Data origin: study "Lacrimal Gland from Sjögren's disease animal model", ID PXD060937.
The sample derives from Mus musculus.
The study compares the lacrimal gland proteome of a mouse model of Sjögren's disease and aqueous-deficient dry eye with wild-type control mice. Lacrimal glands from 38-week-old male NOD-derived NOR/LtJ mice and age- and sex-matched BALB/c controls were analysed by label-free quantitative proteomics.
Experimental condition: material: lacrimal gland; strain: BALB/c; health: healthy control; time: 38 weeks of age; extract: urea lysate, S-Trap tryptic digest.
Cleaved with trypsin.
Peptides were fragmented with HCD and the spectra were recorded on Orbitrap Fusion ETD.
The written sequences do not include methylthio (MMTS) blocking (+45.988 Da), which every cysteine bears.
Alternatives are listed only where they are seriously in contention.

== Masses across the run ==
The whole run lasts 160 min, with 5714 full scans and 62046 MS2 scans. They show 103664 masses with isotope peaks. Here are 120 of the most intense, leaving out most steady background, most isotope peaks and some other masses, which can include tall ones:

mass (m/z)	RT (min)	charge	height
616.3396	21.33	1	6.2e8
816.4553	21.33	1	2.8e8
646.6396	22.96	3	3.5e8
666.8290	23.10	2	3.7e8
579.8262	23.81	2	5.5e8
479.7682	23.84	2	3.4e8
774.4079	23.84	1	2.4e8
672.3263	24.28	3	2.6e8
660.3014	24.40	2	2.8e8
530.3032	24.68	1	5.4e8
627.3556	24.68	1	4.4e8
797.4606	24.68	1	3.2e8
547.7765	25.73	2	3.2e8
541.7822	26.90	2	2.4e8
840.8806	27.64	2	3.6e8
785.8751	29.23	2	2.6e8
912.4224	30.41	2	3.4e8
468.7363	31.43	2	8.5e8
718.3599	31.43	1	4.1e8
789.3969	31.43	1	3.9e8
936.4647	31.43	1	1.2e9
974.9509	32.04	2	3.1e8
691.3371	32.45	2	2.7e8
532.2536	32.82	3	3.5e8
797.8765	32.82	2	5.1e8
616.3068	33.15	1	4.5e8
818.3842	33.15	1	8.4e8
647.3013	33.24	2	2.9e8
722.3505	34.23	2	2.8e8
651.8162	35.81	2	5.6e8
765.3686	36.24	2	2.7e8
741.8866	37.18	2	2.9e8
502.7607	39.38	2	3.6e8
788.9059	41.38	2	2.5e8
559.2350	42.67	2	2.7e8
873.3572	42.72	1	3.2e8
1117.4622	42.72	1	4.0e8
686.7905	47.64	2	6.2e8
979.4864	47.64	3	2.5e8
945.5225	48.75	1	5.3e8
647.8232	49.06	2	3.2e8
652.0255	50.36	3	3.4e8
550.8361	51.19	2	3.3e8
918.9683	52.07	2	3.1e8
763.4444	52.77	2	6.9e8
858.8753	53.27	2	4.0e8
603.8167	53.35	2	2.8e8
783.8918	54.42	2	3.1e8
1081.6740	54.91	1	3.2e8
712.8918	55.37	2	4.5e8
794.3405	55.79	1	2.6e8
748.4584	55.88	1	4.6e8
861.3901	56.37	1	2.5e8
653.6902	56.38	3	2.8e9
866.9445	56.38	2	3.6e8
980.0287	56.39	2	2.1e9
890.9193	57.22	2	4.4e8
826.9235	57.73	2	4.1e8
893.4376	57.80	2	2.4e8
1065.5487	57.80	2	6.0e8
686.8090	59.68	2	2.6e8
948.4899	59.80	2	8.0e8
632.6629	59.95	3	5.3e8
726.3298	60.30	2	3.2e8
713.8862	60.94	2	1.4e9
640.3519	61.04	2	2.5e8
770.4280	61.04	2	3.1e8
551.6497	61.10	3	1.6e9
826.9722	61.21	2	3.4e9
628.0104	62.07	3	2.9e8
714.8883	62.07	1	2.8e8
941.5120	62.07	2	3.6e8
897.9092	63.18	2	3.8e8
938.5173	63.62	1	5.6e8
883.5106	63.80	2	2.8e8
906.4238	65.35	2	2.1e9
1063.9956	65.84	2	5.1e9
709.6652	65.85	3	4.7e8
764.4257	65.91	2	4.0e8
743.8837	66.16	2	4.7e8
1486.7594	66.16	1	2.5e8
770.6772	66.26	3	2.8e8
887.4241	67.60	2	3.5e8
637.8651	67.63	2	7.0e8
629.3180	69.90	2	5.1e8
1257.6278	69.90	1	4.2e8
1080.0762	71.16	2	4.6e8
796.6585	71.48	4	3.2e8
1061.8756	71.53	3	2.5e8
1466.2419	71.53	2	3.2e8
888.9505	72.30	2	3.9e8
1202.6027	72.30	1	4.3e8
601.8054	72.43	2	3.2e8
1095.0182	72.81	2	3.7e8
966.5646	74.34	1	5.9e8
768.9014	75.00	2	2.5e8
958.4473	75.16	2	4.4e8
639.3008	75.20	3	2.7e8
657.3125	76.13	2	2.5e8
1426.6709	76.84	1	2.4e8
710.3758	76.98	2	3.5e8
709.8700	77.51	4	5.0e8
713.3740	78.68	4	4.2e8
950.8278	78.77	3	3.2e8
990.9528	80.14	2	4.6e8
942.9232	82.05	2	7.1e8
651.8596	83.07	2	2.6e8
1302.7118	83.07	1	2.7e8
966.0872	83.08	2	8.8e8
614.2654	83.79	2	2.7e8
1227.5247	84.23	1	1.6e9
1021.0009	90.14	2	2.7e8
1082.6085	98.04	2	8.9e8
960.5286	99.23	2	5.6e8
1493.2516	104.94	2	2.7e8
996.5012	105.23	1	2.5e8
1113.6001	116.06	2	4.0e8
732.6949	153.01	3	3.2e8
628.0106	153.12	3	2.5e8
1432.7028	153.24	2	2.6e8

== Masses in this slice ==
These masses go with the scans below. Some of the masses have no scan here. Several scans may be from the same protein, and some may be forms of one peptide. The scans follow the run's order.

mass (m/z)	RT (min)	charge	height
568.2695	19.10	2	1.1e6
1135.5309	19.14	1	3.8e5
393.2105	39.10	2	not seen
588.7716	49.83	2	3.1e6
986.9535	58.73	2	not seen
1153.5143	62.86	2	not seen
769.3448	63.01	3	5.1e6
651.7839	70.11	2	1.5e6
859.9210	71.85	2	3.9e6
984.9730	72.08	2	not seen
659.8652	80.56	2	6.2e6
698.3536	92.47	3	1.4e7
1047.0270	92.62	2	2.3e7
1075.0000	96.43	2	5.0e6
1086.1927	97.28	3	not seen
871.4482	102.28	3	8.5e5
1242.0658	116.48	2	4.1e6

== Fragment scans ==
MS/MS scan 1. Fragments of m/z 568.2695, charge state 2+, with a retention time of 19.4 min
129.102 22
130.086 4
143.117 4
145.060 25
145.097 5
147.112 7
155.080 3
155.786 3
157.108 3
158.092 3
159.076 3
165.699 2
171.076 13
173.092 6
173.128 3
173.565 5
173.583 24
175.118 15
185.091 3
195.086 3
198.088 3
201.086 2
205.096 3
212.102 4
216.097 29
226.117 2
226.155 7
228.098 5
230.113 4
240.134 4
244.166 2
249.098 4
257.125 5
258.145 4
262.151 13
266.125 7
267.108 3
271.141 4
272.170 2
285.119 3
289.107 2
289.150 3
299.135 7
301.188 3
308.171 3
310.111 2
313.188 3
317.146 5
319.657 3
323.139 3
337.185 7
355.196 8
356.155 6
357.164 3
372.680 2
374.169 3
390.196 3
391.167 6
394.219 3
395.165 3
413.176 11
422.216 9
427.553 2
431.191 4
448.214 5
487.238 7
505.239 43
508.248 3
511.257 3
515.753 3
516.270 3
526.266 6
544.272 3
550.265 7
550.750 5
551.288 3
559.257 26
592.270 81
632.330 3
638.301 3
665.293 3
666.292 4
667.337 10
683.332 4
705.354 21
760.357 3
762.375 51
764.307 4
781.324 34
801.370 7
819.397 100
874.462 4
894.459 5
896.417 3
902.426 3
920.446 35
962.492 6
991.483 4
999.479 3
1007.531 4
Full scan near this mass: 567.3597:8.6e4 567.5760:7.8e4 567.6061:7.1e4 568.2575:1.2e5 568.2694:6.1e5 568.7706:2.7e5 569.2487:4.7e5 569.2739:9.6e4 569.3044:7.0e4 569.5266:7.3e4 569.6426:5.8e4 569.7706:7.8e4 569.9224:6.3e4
What each peak is: 175.118 -> y1, 262.151 -> y2, 448.214 -> y4, 505.239 -> y5, 592.270 -> y6, 705.354 -> y7, 762.375 -> y8, 819.397 -> y9, 920.446 -> y10, 991.483 -> y11, 145.060 -> b2, 216.097 -> b3, 317.146 -> b4, 374.169 -> b5, 431.191 -> b6, 544.272 -> b7, 157.108 -> y1-H2O, 158.092 -> y1-NH3, 902.426 -> y10-H2O, 487.238 -> y11-H2O²⁺, 515.753 -> y12-H2O²⁺, 198.088 -> b3-H2O, 299.135 -> b4-H2O, 356.155 -> b5-H2O, 413.176 -> b6-H2O, 526.266 -> b7-H2O, 289.150 -> a4, 145.097 -> int AT-CO, 155.080 -> int AT-H2O, 159.076 -> int TG, 173.092 -> int AT, 212.102 -> int GAT-H2O, 230.113 -> int GAT, 240.134 -> int GLS-H2O, 258.145 -> int GLS
Sequence: SGATGGLSGGESR - secure

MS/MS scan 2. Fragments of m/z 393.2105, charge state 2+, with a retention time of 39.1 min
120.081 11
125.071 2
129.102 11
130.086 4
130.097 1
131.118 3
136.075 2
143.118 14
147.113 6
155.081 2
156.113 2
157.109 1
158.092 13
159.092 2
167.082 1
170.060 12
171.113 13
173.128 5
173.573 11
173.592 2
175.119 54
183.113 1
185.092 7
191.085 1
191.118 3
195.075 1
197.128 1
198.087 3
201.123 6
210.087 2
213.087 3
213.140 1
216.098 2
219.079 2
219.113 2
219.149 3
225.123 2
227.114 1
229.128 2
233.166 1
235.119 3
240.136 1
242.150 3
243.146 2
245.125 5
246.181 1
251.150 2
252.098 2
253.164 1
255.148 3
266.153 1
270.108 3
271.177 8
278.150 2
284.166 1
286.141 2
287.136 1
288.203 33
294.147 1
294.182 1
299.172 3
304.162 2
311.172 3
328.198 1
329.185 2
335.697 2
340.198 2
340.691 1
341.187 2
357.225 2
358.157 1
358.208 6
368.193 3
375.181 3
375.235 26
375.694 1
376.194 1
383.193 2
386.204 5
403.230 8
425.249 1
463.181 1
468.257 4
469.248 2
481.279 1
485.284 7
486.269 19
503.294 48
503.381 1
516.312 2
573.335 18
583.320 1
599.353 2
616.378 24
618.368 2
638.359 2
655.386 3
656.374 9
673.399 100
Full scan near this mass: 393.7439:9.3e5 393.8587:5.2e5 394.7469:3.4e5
What each peak is: 175.119 -> y1, 288.203 -> y2, 403.230 -> y3, 516.312 -> y4, 573.335 -> y5, 335.697 -> y6²⁺, 213.087 -> b2, 270.108 -> b3, 383.193 -> b4, 157.109 -> y1-H2O, 158.092 -> y1-NH3, 271.177 -> y2-NH3, 386.204 -> y3-NH3, 195.075 -> b2-H2O, 252.098 -> b3-H2O, 185.092 -> a2, 286.141 -> int GLD
Sequence: DPGLDLR - secure

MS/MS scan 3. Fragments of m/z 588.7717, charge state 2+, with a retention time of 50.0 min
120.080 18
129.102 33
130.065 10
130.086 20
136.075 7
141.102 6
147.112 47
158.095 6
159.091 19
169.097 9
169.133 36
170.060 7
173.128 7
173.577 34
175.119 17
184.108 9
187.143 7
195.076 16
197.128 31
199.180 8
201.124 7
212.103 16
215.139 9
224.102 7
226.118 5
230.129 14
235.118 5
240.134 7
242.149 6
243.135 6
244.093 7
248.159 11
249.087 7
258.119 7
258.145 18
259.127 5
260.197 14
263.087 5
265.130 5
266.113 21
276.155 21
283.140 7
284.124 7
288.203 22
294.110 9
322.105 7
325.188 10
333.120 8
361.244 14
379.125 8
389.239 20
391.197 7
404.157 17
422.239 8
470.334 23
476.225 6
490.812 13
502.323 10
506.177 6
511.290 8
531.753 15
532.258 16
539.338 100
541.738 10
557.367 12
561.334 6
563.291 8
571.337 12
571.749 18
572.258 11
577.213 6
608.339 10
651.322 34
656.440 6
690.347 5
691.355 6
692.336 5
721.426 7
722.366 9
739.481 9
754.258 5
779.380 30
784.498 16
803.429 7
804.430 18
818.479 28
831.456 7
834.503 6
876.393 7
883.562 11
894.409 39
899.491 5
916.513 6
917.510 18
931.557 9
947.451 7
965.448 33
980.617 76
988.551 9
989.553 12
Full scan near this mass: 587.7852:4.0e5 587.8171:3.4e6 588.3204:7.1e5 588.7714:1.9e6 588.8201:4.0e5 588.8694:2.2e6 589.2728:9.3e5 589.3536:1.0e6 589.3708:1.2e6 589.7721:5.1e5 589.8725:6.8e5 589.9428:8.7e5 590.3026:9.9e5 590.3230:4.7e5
What each peak is: 147.112 -> y1, 276.155 -> y2, 389.239 -> y3, 502.323 -> y4, 651.322 -> y5, 722.366 -> y6, 779.380 -> y7, 894.409 -> y8, 965.448 -> y9, 531.753 -> y10²⁺, 212.103 -> b2, 283.140 -> b3, 129.102 -> y1-H2O, 130.086 -> y1-NH3, 258.145 -> y2-H2O, 259.127 -> y2-NH3, 876.393 -> y8-H2O, 195.076 -> b2-NH3, 265.130 -> b3-H2O, 266.113 -> b3-NH3, 184.108 -> a2, 244.093 -> int ADG, 284.124 -> int PAD, 532.258 -> y10²⁺+i
Sequence: NPADGACLLEK - secure
Probably co-isolated: VPPVQVSPLIK, charge 2, m/z 588.87; its peaks: 197.128 -> b2, 260.197 -> y2, 470.334 -> y4, 557.367 -> y5, 784.498 -> y7, 883.562 -> y8, 980.617 -> y9

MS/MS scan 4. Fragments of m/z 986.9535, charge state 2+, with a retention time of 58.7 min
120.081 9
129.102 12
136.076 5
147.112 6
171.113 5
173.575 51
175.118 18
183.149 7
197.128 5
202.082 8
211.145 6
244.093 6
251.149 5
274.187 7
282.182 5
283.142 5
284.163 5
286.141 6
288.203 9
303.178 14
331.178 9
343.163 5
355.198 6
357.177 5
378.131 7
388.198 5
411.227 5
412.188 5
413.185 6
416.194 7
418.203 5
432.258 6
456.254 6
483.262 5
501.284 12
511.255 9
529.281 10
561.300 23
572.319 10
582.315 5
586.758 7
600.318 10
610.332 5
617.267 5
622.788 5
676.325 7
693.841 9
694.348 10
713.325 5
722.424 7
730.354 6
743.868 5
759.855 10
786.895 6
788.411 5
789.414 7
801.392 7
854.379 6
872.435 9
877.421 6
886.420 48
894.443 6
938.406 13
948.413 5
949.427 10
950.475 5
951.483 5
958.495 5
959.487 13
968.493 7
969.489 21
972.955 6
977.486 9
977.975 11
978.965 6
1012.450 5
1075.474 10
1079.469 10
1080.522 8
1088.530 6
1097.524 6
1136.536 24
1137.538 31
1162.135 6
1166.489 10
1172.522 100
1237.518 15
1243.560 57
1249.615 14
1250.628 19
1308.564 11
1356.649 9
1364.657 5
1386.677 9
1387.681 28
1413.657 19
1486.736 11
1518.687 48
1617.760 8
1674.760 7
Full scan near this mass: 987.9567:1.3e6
What each peak is: 175.118 -> y1, 274.187 -> y2, 432.258 -> y4, 561.300 -> y5, 676.325 -> y6, 789.414 -> y7, 938.406 -> y8, 1075.474 -> y9, 1172.522 -> y10, 586.758 -> y10²⁺, 1243.560 -> y11, 1356.649 -> y12, 1413.657 -> y13, 1617.760 -> y15, 1674.760 -> y16, 886.420 -> y17²⁺, 202.082 -> b2, 413.185 -> b5, 617.267 -> b7, 730.354 -> b8, 801.392 -> b9, 877.421 -> y17-H2O²⁺, 713.325 -> b8-NH3, 1166.489 -> b12-H2O, 282.182 -> int IAP, 416.194 -> int PGGFG, 529.281 -> int PGGFGI, 120.081 -> Imm-F
Sequence: SNPGGFGIAPHCLDEGTVR - secure
Probably co-isolated: LASTLVHLGEYQAAVDGAR, charge 2, m/z 986.02; its peaks: 303.178 -> y3, 418.203 -> y4, 722.424 -> b7, 950.475 -> y9, 1136.536 -> y11, 1249.615 -> y12, 1386.677 -> y13

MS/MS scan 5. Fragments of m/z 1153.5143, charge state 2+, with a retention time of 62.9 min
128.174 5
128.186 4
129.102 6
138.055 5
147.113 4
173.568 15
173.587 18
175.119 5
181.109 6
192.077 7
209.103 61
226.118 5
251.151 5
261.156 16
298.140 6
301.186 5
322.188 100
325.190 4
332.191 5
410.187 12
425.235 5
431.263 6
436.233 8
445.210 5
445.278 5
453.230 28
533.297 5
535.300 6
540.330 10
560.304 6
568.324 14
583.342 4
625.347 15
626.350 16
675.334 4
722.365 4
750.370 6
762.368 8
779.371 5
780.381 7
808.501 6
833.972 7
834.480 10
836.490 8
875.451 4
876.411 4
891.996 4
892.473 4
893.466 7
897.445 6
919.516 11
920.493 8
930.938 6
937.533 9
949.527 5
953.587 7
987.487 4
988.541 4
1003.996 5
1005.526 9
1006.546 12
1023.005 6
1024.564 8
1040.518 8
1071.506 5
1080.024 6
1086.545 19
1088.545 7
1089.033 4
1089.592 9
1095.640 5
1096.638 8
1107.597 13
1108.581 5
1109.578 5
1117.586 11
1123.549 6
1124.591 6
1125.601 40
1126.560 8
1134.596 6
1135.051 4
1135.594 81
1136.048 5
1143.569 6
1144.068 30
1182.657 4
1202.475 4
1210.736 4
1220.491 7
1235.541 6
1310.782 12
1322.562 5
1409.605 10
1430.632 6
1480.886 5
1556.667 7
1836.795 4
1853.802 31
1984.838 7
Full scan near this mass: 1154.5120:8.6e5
What each peak is: 147.113 -> y1, 261.156 -> y2, 431.263 -> y4, 560.304 -> y5, 675.334 -> y6, 762.368 -> y7, 876.411 -> y8, 1086.545 -> y10, 1235.541 -> y11, 1322.562 -> y12, 1409.605 -> y13, 1556.667 -> y14, 1853.802 -> y17, 1984.838 -> y18, 209.103 -> b2, 322.188 -> b3, 453.230 -> b4, 750.370 -> b7, 897.445 -> b8, 1071.506 -> b10, 1220.491 -> b11, 1430.632 -> b13, 129.102 -> y1-H2O, 1836.795 -> y17-NH3, 1202.475 -> b11-H2O, 181.109 -> a2, 425.235 -> a4, 722.365 -> a7, 298.140 -> int PAE, 325.190 -> int PLN, 445.210 -> int PAEF
Sequence: AHIMPAEFSSCPLNSDEAVNK - secure

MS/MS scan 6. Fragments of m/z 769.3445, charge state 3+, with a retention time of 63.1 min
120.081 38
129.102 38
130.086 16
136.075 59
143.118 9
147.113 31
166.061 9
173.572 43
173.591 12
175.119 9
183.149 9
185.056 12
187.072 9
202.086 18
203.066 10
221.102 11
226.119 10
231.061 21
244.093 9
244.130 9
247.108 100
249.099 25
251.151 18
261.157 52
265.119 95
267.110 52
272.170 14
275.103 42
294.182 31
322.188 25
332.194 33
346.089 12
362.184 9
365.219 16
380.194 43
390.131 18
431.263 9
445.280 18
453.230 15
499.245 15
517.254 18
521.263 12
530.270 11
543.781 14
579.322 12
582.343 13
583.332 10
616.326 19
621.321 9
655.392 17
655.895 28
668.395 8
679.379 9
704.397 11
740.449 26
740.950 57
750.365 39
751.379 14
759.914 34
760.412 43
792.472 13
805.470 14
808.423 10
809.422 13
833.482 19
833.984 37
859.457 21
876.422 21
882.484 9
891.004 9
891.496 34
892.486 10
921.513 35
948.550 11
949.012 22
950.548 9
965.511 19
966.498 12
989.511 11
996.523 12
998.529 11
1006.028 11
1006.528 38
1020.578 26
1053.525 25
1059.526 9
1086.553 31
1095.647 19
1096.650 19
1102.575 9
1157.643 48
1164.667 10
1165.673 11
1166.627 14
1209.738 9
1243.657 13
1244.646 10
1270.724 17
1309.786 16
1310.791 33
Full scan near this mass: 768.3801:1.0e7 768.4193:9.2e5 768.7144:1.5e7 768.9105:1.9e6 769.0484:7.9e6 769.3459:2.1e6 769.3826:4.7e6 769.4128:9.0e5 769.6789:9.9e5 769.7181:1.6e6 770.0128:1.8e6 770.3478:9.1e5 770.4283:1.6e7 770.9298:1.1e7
The same neutral mass as scan 5, at another charge and at about the same time. Recurring here: that scan's b3, b4, b7, y1, y2, y4, y8 and y10.
What each peak is: 147.113 -> y1, 261.157 -> y2, 431.263 -> y4, 876.422 -> y8, 989.511 -> y9, 1086.553 -> y10, 543.781 -> y10²⁺, 322.188 -> b3, 453.230 -> b4, 621.321 -> b6, 750.365 -> b7, 129.102 -> y1-H2O, 130.086 -> y1-NH3, 244.130 -> y2-NH3, 120.081 -> Imm-F
Sequence: AHIMPAEFSSCPLNSDEAVNK - probable

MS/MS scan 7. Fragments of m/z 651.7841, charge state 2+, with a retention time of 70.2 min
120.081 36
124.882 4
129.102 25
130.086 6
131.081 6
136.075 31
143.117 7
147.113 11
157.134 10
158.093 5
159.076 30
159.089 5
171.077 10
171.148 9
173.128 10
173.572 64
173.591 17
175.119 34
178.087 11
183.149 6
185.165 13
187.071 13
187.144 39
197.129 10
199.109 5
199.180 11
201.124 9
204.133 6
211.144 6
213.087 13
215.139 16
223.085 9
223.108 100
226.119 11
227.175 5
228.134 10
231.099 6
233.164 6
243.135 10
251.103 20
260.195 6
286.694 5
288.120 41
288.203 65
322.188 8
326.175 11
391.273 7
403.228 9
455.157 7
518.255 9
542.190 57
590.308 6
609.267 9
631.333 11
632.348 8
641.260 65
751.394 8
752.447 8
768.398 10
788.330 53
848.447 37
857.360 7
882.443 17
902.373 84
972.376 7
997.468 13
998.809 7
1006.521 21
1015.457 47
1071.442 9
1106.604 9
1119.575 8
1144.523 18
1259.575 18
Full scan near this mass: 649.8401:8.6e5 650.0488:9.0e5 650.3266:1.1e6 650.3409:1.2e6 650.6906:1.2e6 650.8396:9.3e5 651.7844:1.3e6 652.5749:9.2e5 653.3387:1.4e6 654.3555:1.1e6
What each peak is: 175.119 -> y1, 455.157 -> y3, 542.190 -> y4, 641.260 -> y5, 788.330 -> y6, 902.373 -> y7, 1015.457 -> y8, 159.076 -> b2, 288.120 -> b3, 158.093 -> y1-NH3, 131.081 -> a2, 120.081 -> Imm-F
Sequence: TGELNFVSCMR - secure

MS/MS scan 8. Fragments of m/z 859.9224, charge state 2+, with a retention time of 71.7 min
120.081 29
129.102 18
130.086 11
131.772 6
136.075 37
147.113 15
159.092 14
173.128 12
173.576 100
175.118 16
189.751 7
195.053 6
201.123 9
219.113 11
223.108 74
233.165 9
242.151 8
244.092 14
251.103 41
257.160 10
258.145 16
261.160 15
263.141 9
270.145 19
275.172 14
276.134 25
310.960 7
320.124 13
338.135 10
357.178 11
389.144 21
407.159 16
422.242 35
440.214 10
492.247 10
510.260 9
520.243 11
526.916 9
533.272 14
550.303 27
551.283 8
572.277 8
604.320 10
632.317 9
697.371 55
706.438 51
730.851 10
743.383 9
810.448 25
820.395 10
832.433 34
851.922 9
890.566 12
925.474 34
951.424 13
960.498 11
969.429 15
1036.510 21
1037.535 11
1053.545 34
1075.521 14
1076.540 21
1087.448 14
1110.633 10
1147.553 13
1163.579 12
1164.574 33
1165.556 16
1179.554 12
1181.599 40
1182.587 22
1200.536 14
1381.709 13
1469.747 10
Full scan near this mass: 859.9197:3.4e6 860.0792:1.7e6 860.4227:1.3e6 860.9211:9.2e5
What each peak is: 147.113 -> y1, 275.172 -> y2, 422.242 -> y3, 550.303 -> y4, 697.371 -> y5, 810.448 -> y6, 925.474 -> y7, 1053.545 -> y8, 1181.599 -> y9, 1381.709 -> y11, 251.103 -> b2, 338.135 -> b3, 129.102 -> y1-H2O, 130.086 -> y1-NH3, 257.160 -> y2-H2O, 258.145 -> y2-NH3, 533.272 -> y4-NH3, 1036.510 -> y8-NH3, 1163.579 -> y9-H2O, 1164.574 -> y9-NH3, 320.124 -> b3-H2O, 407.159 -> b4-H2O, 520.243 -> b5-H2O, 223.108 -> a2, 173.128 -> int SL-CO, 201.123 -> int SL, 233.165 -> int IF-CO, 242.151 -> int LQ, 244.092 -> int QD, 261.160 -> int IF, 276.134 -> int FQ, 357.178 -> int QDI, 120.081 -> Imm-F, 136.075 -> Imm-Y
Sequence: SYSSLQQDIFQFQK - secure

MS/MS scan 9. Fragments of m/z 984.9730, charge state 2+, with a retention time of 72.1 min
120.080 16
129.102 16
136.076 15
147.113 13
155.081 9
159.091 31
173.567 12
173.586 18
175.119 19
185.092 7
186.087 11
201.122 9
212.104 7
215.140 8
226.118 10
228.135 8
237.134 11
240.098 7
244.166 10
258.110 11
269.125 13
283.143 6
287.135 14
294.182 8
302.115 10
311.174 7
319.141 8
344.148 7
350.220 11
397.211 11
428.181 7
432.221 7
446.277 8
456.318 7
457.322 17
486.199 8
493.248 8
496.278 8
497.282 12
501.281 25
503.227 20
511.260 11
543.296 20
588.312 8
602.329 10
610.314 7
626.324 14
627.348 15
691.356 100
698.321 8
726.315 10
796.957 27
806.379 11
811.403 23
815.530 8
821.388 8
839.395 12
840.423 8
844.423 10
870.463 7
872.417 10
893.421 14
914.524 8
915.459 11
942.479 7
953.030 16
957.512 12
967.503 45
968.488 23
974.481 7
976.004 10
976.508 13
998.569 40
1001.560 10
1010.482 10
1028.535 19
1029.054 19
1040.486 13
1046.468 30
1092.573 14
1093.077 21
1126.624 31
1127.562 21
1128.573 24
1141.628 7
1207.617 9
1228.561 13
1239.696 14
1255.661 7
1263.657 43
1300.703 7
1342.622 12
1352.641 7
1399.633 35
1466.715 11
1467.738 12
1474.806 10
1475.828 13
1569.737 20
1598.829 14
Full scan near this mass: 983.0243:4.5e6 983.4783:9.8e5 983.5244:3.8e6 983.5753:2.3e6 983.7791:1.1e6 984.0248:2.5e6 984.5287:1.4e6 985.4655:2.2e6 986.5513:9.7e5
What each peak is: 175.119 -> y1, 691.356 -> y7, 806.379 -> y8, 893.421 -> y9, 1040.486 -> y10, 1228.561 -> y12, 1342.622 -> y13, 1399.633 -> y14, 1569.737 -> y16, 186.087 -> b2, 287.135 -> b3, 627.348 -> b7, 269.125 -> b3-H2O, 610.314 -> b7-NH3, 228.135 -> int GLG, 120.080 -> Imm-F
Sequence: GQTLGLGNTSFSDPFTGGGR - secure

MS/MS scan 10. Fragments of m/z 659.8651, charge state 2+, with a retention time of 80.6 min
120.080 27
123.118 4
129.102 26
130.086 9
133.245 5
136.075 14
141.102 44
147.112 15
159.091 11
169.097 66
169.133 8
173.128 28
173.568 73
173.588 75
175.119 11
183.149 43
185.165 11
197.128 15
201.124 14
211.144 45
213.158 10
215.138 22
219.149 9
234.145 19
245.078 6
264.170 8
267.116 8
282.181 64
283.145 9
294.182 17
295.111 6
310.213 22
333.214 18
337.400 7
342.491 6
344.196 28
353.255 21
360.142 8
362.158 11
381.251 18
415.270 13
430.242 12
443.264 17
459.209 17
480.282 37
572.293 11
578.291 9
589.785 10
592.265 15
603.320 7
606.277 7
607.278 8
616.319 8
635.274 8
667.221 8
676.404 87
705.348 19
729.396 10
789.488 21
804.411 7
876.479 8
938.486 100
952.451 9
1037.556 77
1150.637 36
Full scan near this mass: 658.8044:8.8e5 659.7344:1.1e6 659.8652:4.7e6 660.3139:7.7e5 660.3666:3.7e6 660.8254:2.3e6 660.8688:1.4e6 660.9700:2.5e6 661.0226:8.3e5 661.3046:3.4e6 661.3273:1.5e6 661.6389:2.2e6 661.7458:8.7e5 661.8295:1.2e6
What each peak is: 147.112 -> y1, 234.145 -> y2, 333.214 -> y3, 480.282 -> y4, 676.404 -> y6, 789.488 -> y7, 938.486 -> y8, 1037.556 -> y9, 1150.637 -> y10, 169.097 -> b2, 282.181 -> b3, 381.251 -> b4, 129.102 -> y1-H2O, 130.086 -> y1-NH3, 264.170 -> b3-H2O, 141.102 -> a2, 353.255 -> a4, 169.133 -> int PV-CO, 183.149 -> int PL-CO, 185.165 -> int LV-CO, 197.128 -> int PV, 211.144 -> int PL, 213.158 -> int LV, 310.213 -> int PLV, 344.196 -> int PVF, 360.142 -> int CLP, 362.158 -> int LVC, 443.264 -> int PVFV, 459.209 -> int PLVC, 572.293 -> int PLVCL, 120.080 -> Imm-F
Sequence: APLVCLPVFVSK - secure

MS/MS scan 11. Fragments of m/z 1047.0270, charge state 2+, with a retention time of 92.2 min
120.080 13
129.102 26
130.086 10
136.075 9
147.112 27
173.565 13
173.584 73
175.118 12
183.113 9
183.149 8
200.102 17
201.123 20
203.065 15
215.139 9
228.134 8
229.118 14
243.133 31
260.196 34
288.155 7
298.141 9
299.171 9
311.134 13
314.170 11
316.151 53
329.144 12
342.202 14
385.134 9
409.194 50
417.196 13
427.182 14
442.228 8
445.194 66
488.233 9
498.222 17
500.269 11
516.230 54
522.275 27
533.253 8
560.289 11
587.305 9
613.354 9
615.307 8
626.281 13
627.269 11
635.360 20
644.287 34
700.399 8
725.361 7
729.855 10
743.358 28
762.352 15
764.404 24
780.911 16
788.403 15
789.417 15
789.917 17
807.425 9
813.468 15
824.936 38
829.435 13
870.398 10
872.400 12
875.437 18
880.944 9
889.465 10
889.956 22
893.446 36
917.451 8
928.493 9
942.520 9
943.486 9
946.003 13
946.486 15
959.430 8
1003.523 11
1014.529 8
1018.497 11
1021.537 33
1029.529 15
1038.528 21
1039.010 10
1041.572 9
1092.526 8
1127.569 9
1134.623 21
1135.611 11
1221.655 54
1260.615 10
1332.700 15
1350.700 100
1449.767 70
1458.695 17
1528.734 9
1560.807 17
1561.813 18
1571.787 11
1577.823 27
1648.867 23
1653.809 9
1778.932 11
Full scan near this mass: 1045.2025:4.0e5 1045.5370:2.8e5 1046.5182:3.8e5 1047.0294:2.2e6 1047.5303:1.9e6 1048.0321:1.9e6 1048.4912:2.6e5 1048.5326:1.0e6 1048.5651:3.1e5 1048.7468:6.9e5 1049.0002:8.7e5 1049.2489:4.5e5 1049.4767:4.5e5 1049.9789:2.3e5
What each peak is: 147.112 -> y1, 260.196 -> y2, 409.194 -> y3, 522.275 -> y4, 635.360 -> y5, 764.404 -> y6, 893.446 -> y7, 1021.537 -> y8, 1134.623 -> y9, 1221.655 -> y10, 1350.700 -> y11, 1449.767 -> y12, 1577.823 -> y13, 789.417 -> y13²⁺, 1648.867 -> y14, 824.936 -> y14²⁺, 889.465 -> y15²⁺, 946.003 -> y16²⁺, 1003.523 -> y17²⁺, 203.065 -> b2, 316.151 -> b3, 445.194 -> b4, 516.230 -> b5, 644.287 -> b6, 743.358 -> b7, 872.400 -> b8, 959.430 -> b9, 1458.695 -> b13, 729.855 -> b13²⁺, 1571.787 -> b14, 129.102 -> y1-H2O, 130.086 -> y1-NH3, 875.437 -> y7-H2O, 1332.700 -> y11-H2O, 1560.807 -> y13-NH3, 780.911 -> y13-NH3²⁺, 880.944 -> y15-NH3²⁺, 298.141 -> b3-H2O, 427.182 -> b4-H2O, 498.222 -> b5-H2O, 626.281 -> b6-H2O, 627.269 -> b6-NH3, 288.155 -> a3, 417.196 -> a4, 488.233 -> a5, 1038.528 -> parent-NH3²⁺, 183.113 -> int SL-H2O, 200.102 -> int AQ, 201.123 -> int SL, 215.139 -> int LE-CO, 228.134 -> int QV, 229.118 -> int DL, 243.133 -> int LE, 299.171 -> int AQV, 311.134 -> int EAQ-H2O, 314.170 -> int LEA, 329.144 -> int EAQ, 442.228 -> int LEAQ, 500.269 -> int LKEE, 789.917 -> y13²⁺+i, 1561.813 -> y13-NH3+i
Sequence: SDLEAQVESLKEELLCLK - favoured / SDLEAQVESLKEELICLK - outside chance

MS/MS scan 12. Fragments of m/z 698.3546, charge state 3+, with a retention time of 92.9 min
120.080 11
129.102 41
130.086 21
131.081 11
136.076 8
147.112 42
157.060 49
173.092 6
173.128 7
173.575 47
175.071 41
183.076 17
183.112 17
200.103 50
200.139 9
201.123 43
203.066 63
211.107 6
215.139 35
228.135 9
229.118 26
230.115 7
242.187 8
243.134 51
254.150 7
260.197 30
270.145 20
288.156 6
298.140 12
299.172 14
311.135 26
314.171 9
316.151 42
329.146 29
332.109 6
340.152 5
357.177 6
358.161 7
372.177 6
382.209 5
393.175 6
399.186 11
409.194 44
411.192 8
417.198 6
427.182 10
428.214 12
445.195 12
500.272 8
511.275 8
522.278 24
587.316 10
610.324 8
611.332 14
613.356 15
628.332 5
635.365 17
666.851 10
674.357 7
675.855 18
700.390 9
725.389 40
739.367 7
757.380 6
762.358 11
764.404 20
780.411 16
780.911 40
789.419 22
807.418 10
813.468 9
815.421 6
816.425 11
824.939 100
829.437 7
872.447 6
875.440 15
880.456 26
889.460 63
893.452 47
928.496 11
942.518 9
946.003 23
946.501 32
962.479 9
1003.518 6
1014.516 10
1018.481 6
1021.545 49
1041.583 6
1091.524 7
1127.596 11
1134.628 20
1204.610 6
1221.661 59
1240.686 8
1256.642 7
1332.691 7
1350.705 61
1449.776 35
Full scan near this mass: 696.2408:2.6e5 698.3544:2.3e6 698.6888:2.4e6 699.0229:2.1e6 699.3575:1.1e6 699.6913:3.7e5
What each peak is: 147.112 -> y1, 260.197 -> y2, 409.194 -> y3, 522.278 -> y4, 635.365 -> y5, 764.404 -> y6, 893.452 -> y7, 1021.545 -> y8, 511.275 -> y8²⁺, 1134.628 -> y9, 1221.661 -> y10, 611.332 -> y10²⁺, 1350.705 -> y11, 675.855 -> y11²⁺, 1449.776 -> y12, 725.389 -> y12²⁺, 789.419 -> y13²⁺, 824.939 -> y14²⁺, 889.460 -> y15²⁺, 946.003 -> y16²⁺, 1003.518 -> y17²⁺, 203.066 -> b2, 316.151 -> b3, 445.195 -> b4, 129.102 -> y1-H2O, 130.086 -> y1-NH3, 242.187 -> y2-H2O, 875.440 -> y7-H2O, 1332.691 -> y11-H2O, 666.851 -> y11-H2O²⁺, 780.411 -> y13-H2O²⁺, 780.911 -> y13-NH3²⁺, 816.425 -> y14-NH3²⁺, 880.456 -> y15-H2O²⁺, 298.140 -> b3-H2O, 427.182 -> b4-H2O, 175.071 -> a2, 288.156 -> a3, 417.198 -> a4, 173.128 -> int SL-CO, 183.112 -> int SL-H2O, 200.103 -> int AQ, 200.139 -> int QV-CO, 201.123 -> int SL, 215.139 -> int LE-CO, 228.135 -> int QV, 229.118 -> int DL, 243.134 -> int LE, 299.172 -> int AQV, 311.135 -> int EAQ-H2O, 314.171 -> int LEA, 329.146 -> int EAQ, 340.152 -> int DLE-H2O, 357.177 -> int QVE, 358.161 -> int DLE, 372.177 -> int EEL, 428.214 -> int EAQV, 500.272 -> int LKEE, 946.501 -> y16²⁺+i
Sequence: SDLEAQVESLKEELLCLK - favoured / SDLEAQVESLKEELICLK - outside chance

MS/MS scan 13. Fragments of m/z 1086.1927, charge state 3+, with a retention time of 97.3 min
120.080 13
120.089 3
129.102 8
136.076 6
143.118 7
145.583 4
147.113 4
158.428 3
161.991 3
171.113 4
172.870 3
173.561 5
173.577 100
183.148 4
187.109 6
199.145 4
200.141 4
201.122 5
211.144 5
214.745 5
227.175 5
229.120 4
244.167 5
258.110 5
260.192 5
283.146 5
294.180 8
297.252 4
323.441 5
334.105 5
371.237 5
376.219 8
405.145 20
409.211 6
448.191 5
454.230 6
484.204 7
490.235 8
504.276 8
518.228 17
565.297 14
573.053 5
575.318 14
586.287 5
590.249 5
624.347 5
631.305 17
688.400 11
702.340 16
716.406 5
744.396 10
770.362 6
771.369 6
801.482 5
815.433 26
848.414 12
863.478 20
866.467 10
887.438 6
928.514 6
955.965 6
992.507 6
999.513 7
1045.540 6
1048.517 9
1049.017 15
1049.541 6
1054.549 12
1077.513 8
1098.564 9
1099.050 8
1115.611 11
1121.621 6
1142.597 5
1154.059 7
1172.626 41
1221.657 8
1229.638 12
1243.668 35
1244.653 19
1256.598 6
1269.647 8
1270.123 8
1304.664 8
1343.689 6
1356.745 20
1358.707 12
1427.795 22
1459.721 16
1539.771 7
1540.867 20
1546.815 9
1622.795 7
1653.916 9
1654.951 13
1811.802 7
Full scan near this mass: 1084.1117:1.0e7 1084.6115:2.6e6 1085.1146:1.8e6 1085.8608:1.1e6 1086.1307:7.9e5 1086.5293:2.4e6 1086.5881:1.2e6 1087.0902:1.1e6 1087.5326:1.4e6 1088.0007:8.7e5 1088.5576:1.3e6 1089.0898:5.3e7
What each peak is: 371.237 -> y3, 863.478 -> y7, 992.507 -> y8, 1221.657 -> y10, 1546.815 -> y13, 848.414 -> y14²⁺, 1048.517 -> y18²⁺, 1304.664 -> y23²⁺, 171.113 -> b2, 484.204 -> b5-NH3, 143.118 -> a2, 244.167 -> a3, 120.080 -> Imm-F, 1049.017 -> y18²⁺+i
Sequence: GLTDNFADVQVSVVDCPDLTKEPFTFPVR isolated at M+1 - favoured

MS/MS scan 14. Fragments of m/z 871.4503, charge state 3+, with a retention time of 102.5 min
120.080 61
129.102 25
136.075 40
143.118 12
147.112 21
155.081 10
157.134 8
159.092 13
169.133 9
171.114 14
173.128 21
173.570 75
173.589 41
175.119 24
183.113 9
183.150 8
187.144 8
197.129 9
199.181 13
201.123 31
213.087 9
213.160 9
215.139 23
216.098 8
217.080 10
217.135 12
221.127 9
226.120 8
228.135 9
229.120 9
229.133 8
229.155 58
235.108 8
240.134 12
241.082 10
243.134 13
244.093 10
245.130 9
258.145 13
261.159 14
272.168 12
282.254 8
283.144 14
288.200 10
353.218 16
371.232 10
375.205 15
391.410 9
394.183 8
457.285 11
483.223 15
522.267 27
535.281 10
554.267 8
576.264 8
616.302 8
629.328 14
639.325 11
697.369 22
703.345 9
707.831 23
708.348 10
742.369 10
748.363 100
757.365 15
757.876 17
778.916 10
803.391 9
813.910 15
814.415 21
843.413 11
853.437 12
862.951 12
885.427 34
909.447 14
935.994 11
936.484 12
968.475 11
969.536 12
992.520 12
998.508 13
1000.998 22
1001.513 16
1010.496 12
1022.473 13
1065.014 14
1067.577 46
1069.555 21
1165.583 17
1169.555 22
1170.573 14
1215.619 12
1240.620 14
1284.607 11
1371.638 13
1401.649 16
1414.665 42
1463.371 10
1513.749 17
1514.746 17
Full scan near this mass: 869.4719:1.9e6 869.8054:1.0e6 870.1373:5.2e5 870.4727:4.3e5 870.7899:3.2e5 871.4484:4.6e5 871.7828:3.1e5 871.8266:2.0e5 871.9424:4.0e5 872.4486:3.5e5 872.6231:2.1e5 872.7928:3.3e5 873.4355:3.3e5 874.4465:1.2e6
What each peak is: 175.119 -> y1, 522.267 -> y4, 748.363 -> y6, 885.427 -> y7, 998.508 -> y8, 1069.555 -> y9, 535.281 -> y9²⁺, 1414.665 -> y12, 707.831 -> y12²⁺, 1513.749 -> y13, 757.365 -> y13²⁺, 813.910 -> y14²⁺, 1065.014 -> y18²⁺, 171.114 -> b2, 371.232 -> b4, 353.218 -> b4-H2O, 143.118 -> a2, 240.134 -> int GIS-H2O, 258.145 -> int GIS, 457.285 -> int MLLV, 136.075 -> Imm-Y, 814.415 -> y14²⁺+i, 1514.746 -> y13+i
Sequence: LGISLEEMLLVTEDALHPEPYSR - probable

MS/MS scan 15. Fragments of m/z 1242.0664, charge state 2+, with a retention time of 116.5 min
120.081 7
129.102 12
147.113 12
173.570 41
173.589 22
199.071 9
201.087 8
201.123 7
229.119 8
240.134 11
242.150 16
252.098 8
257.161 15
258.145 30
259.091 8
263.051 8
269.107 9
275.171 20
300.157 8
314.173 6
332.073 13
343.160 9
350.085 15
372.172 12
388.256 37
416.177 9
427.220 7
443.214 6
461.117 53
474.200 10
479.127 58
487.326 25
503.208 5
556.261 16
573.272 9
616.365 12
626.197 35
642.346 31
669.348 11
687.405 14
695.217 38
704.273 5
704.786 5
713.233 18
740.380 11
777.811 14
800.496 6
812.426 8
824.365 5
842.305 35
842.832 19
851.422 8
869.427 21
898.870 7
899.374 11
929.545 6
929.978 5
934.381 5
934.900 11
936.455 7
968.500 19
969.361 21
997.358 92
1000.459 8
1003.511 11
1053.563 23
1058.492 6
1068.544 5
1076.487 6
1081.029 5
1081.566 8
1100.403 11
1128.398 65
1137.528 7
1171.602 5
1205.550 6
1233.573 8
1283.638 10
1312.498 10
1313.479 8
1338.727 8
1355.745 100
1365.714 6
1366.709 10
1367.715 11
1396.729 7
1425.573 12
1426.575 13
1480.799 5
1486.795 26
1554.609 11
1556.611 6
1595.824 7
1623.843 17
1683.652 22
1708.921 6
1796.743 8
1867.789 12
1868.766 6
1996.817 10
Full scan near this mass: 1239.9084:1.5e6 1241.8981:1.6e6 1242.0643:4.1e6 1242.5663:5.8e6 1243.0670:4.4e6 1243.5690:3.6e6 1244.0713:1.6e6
What each peak is: 147.113 -> y1, 275.171 -> y2, 388.256 -> y3, 487.326 -> y4, 616.365 -> y5, 687.405 -> y6, 800.496 -> y7, 929.545 -> y8, 1355.745 -> y12, 1486.795 -> y13, 1623.843 -> y14, 812.426 -> y14²⁺, 263.051 -> b2, 350.085 -> b3, 479.127 -> b4, 626.197 -> b5, 713.233 -> b6, 997.358 -> b8, 1128.398 -> b9, 1312.498 -> b11, 1425.573 -> b12, 1554.609 -> b13, 777.811 -> b13²⁺, 1683.652 -> b14, 1796.743 -> b15, 898.870 -> b15²⁺, 1867.789 -> b16, 934.381 -> b16²⁺, 1996.817 -> b17, 129.102 -> y1-H2O, 257.161 -> y2-H2O, 258.145 -> y2-NH3, 1338.727 -> y12-NH3, 332.073 -> b3-H2O, 461.117 -> b4-H2O, 695.217 -> b6-H2O, 704.273 -> b12-H2O²⁺, 969.361 -> a8, 1100.403 -> a9, 1233.573 -> parent-NH3²⁺, 201.087 -> int AE, 201.123 -> int SL, 229.119 -> int EV, 242.150 -> int LQ, 259.091 -> int EE, 269.107 -> int HM, 300.157 -> int AEV, 314.173 -> int ELA, 416.177 -> int FHM, 427.220 -> int PSLE, 443.214 -> int EELA, 503.208 -> int SFHM, 556.261 -> int PSLEE, 669.348 -> int PSLEEL, 120.081 -> Imm-F, 899.374 -> b15²⁺+i, 1426.575 -> b12+i
Sequence: (ac)-ACSEFSFHMPSLEELAEVLQK - secure

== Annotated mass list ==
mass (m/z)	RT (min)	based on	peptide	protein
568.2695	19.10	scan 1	SGATGGLSGGESR	Cenpv
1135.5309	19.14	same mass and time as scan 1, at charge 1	SGATGGLSGGESR	Cenpv
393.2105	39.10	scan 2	DPGLDLR	Ester hydrolase C11orf54 homolog (Q91V76)
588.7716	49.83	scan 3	NPADGACLLEK	Ester hydrolase C11orf54 homolog (Q91V76)
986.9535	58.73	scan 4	SNPGGFGIAPHCLDEGTVR	Cenpv
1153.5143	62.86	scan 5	AHIMPAEFSSCPLNSDEAVNK	Ester hydrolase C11orf54 homolog (Q91V76)
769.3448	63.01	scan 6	AHIMPAEFSSCPLNSDEAVNK	Ester hydrolase C11orf54 homolog (Q91V76)
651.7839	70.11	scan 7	TGELNFVSCMR	Ester hydrolase C11orf54 homolog (Q91V76)
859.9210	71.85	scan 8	SYSSLQQDIFQFQK	Golm1
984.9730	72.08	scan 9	GQTLGLGNTSFSDPFTGGGR	Plaa
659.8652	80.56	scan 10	APLVCLPVFVSK	Ester hydrolase C11orf54 homolog (Q91V76)
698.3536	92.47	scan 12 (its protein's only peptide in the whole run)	SDLEAQVESLKEELLCLK (I or L uncertain)	Krt31 (or a close relative), a contaminant (rests on one peptide)
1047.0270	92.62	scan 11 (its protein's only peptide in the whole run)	SDLEAQVESLKEELLCLK (I or L uncertain)	Krt31 (or a close relative), a contaminant (rests on one peptide)
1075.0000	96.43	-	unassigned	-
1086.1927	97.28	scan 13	GLTDNFADVQVSVVDCPDLTKEPFTFPVR isolated at M+1 (uncertain)	Ester hydrolase C11orf54 homolog (Q91V76), if the peptide is right
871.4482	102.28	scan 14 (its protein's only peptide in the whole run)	LGISLEEMLLVTEDALHPEPYSR	Galk2 (rests on one peptide)
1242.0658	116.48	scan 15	(ac)-ACSEFSFHMPSLEELAEVLQK	Ester hydrolase C11orf54 homolog (Q91V76)

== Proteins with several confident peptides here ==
- Scans 1 and 4: 2 peptides of Centromere protein V (Cenpv, Q9CXS4). These scans cover residues 18-30 and 206-224 of its 252 residues.
- Scans 2, 3, 5, 6, 7, 10 and 15: 6 peptides of Ester hydrolase C11orf54 homolog (Q91V76). These scans cover residues 2-22, 134-144, 179-189, 216-236 and 245-263 of its 315 residues. Scan 13 may belong here too.